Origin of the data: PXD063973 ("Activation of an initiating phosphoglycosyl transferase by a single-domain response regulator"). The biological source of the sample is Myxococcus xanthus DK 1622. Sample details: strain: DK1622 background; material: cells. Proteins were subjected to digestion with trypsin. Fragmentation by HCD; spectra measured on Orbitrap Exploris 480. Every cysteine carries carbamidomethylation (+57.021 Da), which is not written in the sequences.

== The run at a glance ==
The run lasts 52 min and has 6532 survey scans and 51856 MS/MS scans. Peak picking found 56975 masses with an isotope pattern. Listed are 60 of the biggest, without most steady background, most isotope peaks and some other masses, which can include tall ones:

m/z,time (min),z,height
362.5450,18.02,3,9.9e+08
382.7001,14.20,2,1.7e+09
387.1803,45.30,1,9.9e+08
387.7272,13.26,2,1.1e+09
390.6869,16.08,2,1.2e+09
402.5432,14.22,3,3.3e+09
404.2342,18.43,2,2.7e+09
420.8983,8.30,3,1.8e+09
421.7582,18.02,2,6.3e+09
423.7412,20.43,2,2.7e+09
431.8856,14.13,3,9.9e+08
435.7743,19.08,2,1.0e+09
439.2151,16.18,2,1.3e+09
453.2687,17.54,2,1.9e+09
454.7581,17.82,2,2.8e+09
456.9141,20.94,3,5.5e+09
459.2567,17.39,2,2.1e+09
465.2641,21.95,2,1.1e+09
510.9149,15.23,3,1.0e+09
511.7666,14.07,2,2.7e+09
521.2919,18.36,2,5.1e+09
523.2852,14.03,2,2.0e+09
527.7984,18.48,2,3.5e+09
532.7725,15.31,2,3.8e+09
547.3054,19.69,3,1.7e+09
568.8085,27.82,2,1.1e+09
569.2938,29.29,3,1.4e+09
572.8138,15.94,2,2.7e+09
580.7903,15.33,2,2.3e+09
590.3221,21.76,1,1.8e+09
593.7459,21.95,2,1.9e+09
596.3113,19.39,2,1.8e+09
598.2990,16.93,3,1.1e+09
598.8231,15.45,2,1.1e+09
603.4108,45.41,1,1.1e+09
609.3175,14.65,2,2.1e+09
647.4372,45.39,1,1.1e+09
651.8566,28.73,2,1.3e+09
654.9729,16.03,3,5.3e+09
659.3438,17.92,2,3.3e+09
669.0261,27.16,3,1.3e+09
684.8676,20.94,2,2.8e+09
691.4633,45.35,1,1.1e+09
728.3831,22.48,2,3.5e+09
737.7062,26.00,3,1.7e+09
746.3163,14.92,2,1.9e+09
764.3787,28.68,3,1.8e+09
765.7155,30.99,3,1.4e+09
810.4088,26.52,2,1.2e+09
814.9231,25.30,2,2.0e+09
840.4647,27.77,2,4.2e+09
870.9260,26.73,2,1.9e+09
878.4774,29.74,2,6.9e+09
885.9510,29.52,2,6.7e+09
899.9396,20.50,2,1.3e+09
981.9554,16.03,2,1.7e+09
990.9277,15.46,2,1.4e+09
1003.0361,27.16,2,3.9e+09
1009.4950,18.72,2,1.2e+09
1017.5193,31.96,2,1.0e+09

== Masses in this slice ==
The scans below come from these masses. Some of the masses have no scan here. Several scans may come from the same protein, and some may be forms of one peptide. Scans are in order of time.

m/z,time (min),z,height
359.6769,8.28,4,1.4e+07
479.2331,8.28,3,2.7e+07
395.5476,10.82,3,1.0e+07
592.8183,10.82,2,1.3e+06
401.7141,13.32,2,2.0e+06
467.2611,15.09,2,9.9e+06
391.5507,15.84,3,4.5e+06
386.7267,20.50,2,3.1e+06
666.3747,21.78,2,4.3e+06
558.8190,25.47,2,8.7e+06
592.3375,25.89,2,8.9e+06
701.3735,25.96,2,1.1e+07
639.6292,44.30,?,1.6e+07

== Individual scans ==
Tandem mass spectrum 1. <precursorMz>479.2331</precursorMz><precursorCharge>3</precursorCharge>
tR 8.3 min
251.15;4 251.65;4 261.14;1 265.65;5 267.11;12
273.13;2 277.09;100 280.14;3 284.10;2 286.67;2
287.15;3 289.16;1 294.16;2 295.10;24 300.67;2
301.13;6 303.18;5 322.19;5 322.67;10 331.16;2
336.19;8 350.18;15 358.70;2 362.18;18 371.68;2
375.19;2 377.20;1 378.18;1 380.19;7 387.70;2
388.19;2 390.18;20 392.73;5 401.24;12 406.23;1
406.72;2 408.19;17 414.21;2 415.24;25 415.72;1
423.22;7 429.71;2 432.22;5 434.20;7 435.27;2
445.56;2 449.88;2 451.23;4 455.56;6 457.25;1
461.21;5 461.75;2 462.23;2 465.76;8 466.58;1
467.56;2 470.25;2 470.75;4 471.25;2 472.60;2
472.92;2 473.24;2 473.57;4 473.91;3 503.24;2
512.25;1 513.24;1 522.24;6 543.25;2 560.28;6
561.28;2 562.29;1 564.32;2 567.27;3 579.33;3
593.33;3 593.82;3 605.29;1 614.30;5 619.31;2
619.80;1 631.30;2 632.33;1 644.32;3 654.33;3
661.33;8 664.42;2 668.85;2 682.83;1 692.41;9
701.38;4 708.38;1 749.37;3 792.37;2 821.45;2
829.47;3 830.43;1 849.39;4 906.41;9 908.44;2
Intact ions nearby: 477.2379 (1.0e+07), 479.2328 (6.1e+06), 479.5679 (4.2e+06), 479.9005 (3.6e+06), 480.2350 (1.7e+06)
Fragment annotation: y2 +QR 303.18; y3 +E 432.22; y4 +Q 560.28; y5 +T 661.33; y6 +M 792.37; y7 +G 849.39; y8 +G 906.41; y9^2 +H 522.24; y11^2 +AL 614.30; y12^2 +H 682.83; y12^3 455.56; b3 +AHA 280.14; b5^2 +LH 265.65; b6^2 +G 294.16; b7 +G 644.32; b7^2 322.67; b8^2 +M 388.19; b11^2 +TQE 567.27; b12^2 +Q 631.30; y3-18 414.21; y4-17 543.25; y9-18^2 513.24; y11-18^2 605.29; b9-18^2 429.71; precursor-18^3 473.24
Best match: AHALHGGMTQEQR
Probability: 0.99
From: DEAD-box ATP-dependent RNA helicase RhpA (deaD, Q1D5I0)

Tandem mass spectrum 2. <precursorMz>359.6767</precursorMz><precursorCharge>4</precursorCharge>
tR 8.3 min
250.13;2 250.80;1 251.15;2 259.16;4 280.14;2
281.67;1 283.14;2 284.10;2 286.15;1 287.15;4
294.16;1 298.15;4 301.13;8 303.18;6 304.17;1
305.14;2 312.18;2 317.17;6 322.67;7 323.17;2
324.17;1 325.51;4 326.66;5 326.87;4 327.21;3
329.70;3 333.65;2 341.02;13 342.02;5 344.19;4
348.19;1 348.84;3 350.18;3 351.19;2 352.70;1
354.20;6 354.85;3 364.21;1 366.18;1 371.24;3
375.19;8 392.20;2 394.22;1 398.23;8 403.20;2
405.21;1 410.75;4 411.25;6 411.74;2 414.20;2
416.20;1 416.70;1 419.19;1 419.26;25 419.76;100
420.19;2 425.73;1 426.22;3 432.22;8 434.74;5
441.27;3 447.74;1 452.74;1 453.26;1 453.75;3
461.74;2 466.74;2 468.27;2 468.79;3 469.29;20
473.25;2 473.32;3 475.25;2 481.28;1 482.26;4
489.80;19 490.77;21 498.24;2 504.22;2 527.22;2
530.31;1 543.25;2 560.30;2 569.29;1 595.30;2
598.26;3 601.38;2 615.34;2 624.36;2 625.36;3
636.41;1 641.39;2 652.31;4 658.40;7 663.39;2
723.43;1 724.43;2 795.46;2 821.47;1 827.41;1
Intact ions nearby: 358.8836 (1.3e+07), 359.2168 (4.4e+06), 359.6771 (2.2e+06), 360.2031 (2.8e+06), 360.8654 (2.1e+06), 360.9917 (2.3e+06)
Same neutral mass as scan 1, at another charge and at about the same time. The peaks in common include that scan's b3, b6^2, b7^2, y2 and y3.
Fragment annotation: y2 +QR 303.18; y3 +E 432.22; b3 +AHA 280.14; b6^2 +LHG 294.16; b7^2 +G 322.67; y2-17 286.15; y3-18 414.20; y4-17 543.25; y7-18^2 416.20; b6-18 569.29
Best match: AHALHGGMTQEQR
Probability: 0.90
From: DEAD-box ATP-dependent RNA helicase RhpA (deaD, Q1D5I0)

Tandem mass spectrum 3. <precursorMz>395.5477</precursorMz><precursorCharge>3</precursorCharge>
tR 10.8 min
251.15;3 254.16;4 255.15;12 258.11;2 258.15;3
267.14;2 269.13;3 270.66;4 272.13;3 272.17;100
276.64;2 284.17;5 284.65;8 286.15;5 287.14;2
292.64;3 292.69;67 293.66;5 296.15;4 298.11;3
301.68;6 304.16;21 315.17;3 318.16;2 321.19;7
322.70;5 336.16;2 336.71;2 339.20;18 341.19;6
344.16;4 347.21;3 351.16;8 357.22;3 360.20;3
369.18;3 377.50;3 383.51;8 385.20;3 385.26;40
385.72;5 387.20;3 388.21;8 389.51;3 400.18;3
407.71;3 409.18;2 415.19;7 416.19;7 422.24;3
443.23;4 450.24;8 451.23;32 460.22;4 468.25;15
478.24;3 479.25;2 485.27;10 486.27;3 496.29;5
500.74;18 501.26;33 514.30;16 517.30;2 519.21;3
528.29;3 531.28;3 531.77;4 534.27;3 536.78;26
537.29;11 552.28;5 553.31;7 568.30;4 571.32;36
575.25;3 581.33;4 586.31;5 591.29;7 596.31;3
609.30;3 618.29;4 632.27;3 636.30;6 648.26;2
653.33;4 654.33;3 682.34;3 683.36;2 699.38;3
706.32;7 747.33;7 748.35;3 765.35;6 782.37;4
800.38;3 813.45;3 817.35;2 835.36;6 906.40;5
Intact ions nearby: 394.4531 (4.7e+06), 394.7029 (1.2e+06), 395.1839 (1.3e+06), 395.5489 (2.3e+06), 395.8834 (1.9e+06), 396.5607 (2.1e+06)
Fragment annotation: y2 +PR 272.17; y3 +I 385.26; y4 +E 514.30; y5 +G 571.32; y6 +Q 699.38; y9^2 +KVE 528.29; b2 +EK 258.15; b3 +V 357.22; b7 800.38; y2-18 254.16; y2-17 255.15; y4-18 496.29; y5-18 553.31; y6-18^2 341.19; b3-18 339.20; b4-18 468.25; b5-18 596.31; b6-18 653.33; b7-18 782.37; internal-KVEQ 485.27
Best match: EKVEQGEIPR
Probability: 0.99
From: DEAD-box ATP-dependent RNA helicase RhpA (deaD, Q1D5I0)

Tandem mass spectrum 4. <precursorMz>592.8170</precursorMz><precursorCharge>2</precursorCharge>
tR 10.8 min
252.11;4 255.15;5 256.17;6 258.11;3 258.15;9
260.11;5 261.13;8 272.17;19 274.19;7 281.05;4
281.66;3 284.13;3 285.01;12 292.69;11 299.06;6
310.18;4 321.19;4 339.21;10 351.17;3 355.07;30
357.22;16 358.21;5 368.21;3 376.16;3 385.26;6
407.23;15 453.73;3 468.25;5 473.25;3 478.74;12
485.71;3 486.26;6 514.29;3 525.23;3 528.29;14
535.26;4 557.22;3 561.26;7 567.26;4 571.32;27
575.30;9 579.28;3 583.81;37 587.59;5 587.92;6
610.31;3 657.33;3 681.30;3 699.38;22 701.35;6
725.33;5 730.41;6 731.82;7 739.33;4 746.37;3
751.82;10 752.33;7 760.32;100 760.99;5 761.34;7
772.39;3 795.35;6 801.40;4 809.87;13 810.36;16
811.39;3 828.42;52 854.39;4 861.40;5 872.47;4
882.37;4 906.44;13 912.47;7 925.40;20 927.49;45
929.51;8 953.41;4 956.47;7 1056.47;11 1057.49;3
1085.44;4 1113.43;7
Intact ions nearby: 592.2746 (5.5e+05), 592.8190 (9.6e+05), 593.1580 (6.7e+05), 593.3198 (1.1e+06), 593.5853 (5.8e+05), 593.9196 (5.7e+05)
The same neutral mass as scan 3, in a different charge state and at about the same time. The peaks in common include scan 3's b2, b3, y2, y3, y4, y5, y6 and y9^2.
Fragment annotation: y2 +PR 272.17; y3 +I 385.26; y4 +E 514.29; y5 +G 571.32; y6 +Q 699.38; y7 +E 828.42; y8 +V 927.49; y9^2 +K 528.29; b2 +EK 258.15; b3 +V 357.22; b4 +E 486.26; y2-17 255.15; y7-17 811.39; b3-18 339.21; b4-18 468.25; precursor-18^2 583.81
Best match: EKVEQGEIPR
Probability: 0.99
From: DEAD-box ATP-dependent RNA helicase RhpA (deaD, Q1D5I0)
Likely interfering peptide: CVGTRYCSNNCPYK (3+, m/z 593.59): b2 260.11; y2 310.18; y3 407.23; y4 567.26; y5 681.30; y6 795.35

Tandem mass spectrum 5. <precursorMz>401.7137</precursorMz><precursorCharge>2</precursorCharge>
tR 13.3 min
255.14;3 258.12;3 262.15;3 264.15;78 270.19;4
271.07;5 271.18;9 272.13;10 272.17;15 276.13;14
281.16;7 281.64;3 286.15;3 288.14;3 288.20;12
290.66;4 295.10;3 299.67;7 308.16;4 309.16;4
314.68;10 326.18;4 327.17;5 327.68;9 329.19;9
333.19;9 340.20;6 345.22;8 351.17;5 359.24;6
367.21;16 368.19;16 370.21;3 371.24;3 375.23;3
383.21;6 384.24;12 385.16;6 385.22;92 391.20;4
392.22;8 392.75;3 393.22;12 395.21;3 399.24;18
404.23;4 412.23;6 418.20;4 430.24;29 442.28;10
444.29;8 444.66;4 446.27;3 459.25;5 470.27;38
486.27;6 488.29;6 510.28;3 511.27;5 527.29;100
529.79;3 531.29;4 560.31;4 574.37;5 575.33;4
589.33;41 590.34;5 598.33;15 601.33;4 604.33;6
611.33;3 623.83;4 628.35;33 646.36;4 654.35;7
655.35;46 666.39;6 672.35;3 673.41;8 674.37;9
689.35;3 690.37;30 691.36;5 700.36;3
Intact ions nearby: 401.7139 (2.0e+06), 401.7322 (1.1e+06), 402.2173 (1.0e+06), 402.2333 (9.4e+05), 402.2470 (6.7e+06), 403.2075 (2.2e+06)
Fragment annotation: y2 +RP 272.17; y3 +G 329.19; y4 +T 430.24; y5 +P 527.29; y5^2 264.15; y6 +A 598.33; y6^2 299.67; y7 +G 655.35; b3 +FGA 276.13; y2-17 255.14; y4-18 412.23; y6-18^2 290.66; b3-18 258.12; internal-GAPT 327.17
Best match: FGAPTGRP
Probability: 0.99
From: DEAD-box ATP-dependent RNA helicase RhpA (deaD, Q1D5I0)

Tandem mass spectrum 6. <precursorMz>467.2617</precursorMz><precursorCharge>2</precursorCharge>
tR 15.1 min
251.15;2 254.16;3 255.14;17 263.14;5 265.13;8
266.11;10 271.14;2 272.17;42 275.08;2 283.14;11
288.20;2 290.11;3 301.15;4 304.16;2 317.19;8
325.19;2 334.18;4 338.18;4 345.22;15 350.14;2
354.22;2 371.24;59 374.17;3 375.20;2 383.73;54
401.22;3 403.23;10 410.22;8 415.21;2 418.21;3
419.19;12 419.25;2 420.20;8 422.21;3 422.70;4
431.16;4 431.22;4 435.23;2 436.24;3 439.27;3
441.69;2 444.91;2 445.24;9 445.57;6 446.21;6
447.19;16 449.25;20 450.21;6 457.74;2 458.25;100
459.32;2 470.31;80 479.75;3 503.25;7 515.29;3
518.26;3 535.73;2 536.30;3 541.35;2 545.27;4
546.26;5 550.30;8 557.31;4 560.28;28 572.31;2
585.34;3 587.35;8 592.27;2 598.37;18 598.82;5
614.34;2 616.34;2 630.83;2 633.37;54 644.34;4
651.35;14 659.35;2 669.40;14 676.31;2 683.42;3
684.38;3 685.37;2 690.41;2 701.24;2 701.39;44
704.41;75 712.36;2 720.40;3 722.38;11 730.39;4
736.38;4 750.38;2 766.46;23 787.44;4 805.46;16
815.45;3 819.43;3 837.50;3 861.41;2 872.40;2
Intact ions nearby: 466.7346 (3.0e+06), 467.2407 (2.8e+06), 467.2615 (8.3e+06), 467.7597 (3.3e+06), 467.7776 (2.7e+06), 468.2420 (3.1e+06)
Fragment annotation: y2 +PR 272.17; y3 +V 371.24; y4 +V 470.31; y5 +Y 633.37; y5^2 317.19; y6 +A 704.41; y7 +T 805.46; y7^2 403.23; b3 +QTA 301.15; y2-17 255.14; y3-17 354.22; y5-17 616.34; y7-18 787.44; b3-18 283.14; b4-17 447.19; b5-18 545.27; b5-17 546.26; b6-18 644.34; precursor-18^2 458.25; internal-YV 263.14; internal-AYV 334.18
Best match: QTAYVVPR
Probability: 0.99
From: DEAD-box ATP-dependent RNA helicase RhpA (deaD, Q1D5I0)

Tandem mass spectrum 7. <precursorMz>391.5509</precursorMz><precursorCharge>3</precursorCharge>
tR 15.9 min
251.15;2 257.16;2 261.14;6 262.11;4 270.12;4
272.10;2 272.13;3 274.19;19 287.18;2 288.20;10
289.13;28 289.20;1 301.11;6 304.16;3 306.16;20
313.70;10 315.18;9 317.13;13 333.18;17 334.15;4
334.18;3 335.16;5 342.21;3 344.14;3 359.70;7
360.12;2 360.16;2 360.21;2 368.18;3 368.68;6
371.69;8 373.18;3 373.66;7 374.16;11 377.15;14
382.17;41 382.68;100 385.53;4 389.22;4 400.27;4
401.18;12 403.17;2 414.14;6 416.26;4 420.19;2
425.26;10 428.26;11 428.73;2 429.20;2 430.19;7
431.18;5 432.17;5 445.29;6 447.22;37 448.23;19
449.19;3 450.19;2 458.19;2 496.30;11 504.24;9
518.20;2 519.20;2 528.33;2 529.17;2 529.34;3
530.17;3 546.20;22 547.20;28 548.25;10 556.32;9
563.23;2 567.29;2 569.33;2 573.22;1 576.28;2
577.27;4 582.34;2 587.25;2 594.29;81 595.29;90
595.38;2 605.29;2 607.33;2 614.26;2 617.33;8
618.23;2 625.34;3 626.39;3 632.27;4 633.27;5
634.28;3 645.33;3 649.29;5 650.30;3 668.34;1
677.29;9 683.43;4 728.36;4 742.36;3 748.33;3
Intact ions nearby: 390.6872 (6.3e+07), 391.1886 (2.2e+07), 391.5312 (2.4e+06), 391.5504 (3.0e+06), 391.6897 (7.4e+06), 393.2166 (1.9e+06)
Fragment annotation: y2 +VR 274.19; y3 +D 389.22; y4 +D 504.24; y5 +L 617.33; b3 +RGT 315.18; b4 +L 428.26; b5 +Q 556.32; y2-17 257.16; y6-17 728.36; a3 287.18; a4 400.27; a5 528.33
Best match: RGTLQLDDVR
Probability: 0.90
From: DEAD-box ATP-dependent RNA helicase RhpA (deaD, Q1D5I0)

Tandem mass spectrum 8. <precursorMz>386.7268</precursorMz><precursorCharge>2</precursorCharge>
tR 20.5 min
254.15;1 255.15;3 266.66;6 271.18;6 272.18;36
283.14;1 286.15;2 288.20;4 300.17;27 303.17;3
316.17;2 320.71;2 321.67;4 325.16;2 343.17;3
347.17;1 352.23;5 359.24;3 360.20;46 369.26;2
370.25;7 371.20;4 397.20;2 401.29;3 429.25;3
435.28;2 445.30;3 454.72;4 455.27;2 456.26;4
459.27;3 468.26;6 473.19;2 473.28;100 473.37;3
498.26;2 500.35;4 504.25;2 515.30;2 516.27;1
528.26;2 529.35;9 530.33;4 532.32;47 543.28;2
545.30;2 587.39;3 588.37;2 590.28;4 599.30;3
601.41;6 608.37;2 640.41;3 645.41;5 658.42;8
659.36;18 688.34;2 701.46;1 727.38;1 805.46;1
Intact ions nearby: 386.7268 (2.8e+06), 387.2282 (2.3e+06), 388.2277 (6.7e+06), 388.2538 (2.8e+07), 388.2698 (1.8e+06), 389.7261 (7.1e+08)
Fragment annotation: y3 +AGR 303.17; y4 +G 360.20; y5 +I 473.28; y6 +W 659.36; b2 +LW 300.17; y3-17 286.15; y4-17 343.17; y6-17^2 321.67; a2 272.18
Best match: LWIGAGR
Probability: 0.98
From: DEAD-box ATP-dependent RNA helicase RhpA (deaD, Q1D5I0)

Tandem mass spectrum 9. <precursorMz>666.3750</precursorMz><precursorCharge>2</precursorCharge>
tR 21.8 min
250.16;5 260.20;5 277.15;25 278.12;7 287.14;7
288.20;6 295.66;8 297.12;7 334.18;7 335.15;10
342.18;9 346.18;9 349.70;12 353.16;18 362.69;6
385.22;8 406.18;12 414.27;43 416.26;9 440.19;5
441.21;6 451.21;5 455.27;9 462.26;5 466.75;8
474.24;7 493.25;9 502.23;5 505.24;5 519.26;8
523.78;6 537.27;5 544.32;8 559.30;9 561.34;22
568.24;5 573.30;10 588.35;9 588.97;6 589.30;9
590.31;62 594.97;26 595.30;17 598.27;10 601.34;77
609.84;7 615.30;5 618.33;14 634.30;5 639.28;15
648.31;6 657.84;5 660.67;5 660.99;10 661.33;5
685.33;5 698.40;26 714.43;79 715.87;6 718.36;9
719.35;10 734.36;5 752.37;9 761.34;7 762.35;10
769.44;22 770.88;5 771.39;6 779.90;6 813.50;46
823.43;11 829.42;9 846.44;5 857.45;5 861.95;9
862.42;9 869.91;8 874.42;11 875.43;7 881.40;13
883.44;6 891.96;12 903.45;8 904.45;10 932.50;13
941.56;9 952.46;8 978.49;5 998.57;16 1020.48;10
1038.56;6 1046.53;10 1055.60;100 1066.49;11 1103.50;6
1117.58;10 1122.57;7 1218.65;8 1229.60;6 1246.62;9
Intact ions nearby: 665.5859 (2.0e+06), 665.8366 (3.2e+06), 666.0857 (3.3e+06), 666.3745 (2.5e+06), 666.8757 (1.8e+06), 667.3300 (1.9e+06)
Fragment annotation: y2 +LR 288.20; y3 +Q 416.26; y4 +Q 544.32; y5 +G 601.34; y6 +I 714.43; y7 +V 813.50; y8 +Q 941.56; y9 +G 998.57; y10 +G 1055.60; y11 +Y 1218.65; y11^2 609.84; b2 +LY 277.15; b3 +G 334.18; b5 +GQ 519.26; b6 +V 618.33; y10-17 1038.56; b5-17 502.23; internal-YGG 278.12; internal-GGQV 342.18
Best match: LYGGQVIGQQLR
Probability: 0.99
From: DEAD-box ATP-dependent RNA helicase RhpA (deaD, Q1D5I0)

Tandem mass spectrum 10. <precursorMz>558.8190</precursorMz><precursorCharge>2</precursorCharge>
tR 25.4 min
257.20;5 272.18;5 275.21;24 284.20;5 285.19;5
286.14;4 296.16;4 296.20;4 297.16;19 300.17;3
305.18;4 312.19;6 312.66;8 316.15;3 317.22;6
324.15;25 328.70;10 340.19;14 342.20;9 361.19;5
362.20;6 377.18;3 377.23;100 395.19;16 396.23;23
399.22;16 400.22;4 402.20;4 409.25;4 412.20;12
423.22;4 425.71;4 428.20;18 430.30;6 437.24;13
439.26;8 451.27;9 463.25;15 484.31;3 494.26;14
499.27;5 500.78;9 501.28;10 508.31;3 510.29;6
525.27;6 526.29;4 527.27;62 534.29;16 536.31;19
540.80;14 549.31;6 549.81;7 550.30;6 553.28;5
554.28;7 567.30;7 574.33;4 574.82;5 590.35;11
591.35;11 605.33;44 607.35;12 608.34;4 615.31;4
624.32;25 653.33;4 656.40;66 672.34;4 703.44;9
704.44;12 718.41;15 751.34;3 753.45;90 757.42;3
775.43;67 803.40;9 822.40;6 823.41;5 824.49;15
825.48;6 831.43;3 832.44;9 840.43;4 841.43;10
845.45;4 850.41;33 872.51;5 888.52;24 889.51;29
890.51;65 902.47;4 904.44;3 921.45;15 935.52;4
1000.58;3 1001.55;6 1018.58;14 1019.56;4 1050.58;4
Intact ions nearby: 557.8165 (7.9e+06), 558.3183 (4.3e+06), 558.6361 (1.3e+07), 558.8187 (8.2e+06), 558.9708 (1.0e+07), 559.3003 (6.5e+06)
Fragment annotation: y3 +TGK 305.18; y4 +G 362.20; y5 +T 463.25; y6 +A 534.29; y7 +A 605.33; y8 +I 718.41; y9 +G 775.43; y10 +L 888.52; b3 +DLL 342.20; b4 +G 399.22; y9-18 757.42; precursor-18^2 549.81
Best match: DLLGIAATGTGK
Probability: 0.99
From: DEAD-box ATP-dependent RNA helicase RhpA (deaD, Q1D5I0)
Likely interfering peptide: VPAQMPPEAPPELVAK (3+, m/z 558.64): y3 317.22; b4 396.23; y4 430.30; b5 527.27; b6 624.32; y6 656.40; y7 753.45; y8 824.49; b8 850.41; b9 921.45; y10 1050.58

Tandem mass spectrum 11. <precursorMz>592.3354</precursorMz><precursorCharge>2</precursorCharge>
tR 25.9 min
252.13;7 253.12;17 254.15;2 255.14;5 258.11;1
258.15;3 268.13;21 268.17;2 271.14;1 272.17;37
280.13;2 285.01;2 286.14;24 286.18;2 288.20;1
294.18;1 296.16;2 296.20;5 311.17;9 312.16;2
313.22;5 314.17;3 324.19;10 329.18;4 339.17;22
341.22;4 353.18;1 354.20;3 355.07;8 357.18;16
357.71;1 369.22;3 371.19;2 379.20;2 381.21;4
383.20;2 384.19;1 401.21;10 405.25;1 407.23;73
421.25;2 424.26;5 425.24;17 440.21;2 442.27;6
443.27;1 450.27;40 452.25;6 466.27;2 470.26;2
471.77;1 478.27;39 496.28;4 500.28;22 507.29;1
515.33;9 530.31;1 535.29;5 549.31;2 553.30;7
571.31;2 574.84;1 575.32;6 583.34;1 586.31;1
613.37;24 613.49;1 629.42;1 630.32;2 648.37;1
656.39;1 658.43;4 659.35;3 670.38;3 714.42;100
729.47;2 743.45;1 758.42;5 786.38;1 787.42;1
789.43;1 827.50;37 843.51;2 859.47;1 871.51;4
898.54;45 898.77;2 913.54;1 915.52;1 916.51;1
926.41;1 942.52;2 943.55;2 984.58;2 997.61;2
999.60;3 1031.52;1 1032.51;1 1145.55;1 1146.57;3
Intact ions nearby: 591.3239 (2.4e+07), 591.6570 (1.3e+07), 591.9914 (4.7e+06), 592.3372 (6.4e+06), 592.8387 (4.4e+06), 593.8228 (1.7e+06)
Fragment annotation: y2 +PR 272.17; y3 +E 401.21; y4 +V 500.28; y5 +L 613.37; y6 +T 714.42; y6^2 357.71; y7 +I 827.50; y8 +A 898.54; y9 +V 997.61; b3 +EGV 286.14; b4 +A 357.18; b5 +I 470.26; b6 +T 571.31; y2-17 255.14; y3-17 384.19; y7-18^2 405.25; b3-18 268.13; b4-18 339.17; b5-18 452.25; b6-18 553.30; a3 258.15; a4 329.18; a5 442.27; precursor-18^2 583.34; internal-AIT-18 268.17; internal-AIT 286.18; internal-GVAI 341.22
Best match: EGVAITLVEPR
Probability: 0.99
From: DEAD-box ATP-dependent RNA helicase RhpA (deaD, Q1D5I0)

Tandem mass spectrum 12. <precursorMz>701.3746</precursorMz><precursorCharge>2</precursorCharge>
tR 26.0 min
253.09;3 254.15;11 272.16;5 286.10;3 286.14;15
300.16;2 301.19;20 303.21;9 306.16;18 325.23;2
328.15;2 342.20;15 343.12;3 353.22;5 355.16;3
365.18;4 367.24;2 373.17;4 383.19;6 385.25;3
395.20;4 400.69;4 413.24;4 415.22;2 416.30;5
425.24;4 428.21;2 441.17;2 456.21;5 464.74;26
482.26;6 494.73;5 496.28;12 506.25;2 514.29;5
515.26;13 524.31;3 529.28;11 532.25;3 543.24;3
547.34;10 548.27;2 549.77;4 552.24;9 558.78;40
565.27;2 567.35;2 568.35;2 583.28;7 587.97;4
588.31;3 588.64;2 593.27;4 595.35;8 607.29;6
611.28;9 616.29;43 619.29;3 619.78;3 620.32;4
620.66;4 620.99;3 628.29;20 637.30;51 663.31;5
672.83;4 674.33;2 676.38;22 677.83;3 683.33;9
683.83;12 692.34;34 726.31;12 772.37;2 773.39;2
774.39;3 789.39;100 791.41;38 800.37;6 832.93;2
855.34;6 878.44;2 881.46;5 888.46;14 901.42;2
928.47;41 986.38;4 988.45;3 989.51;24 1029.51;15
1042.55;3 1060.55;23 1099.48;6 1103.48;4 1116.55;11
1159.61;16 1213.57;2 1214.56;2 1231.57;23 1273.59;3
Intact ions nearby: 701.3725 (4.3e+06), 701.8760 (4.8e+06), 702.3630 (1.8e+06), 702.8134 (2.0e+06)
Fragment annotation: y2 +MR 306.16; y6 692.34; y7 +P 789.39; y7^2 395.20; y8 +V 888.46; y9 +T 989.51; y10 +A 1060.55; y11 +V 1159.61; b3 +IEV 342.20; b4 +A 413.24; b5 +T 514.29; y6-18 674.33; y7-17 772.37; b5-18 496.28; b6-18 595.35; a4 385.25; internal-VAT-18 254.15; internal-VAT 272.16; internal-VAD 286.14; internal-EVA 300.16
Best match: IEVATVPTVADMR
Probability: 0.98
From: DEAD-box ATP-dependent RNA helicase RhpA (deaD, Q1D5I0)

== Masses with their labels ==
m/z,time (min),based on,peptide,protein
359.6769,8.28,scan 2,AHALHGGMTQEQR,deaD
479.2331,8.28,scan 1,AHALHGGMTQEQR,deaD
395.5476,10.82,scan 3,EKVEQGEIPR,deaD
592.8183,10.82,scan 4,EKVEQGEIPR,deaD
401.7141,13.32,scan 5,FGAPTGRP,deaD
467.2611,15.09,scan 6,QTAYVVPR,deaD
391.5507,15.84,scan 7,RGTLQLDDVR,deaD
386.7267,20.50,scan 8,LWIGAGR,deaD
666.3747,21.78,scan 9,LYGGQVIGQQLR,deaD
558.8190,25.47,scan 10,DLLGIAATGTGK,deaD
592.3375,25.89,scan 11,EGVAITLVEPR,deaD
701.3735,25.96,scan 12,IEVATVPTVADMR,deaD
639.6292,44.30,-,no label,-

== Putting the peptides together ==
- Scans 1, 2, 3, 4, 5, 6, 7, 8, 9, 10, 11 and 12: 10 peptides of DEAD-box ATP-dependent RNA helicase RhpA (deaD, Q1D5I0). These scans cover residues 83-94, 149-160, 182-191, 253-262, 265-272, 315-327, 385-395, 411-423, 501-508 and 529-535 of its 602 residues.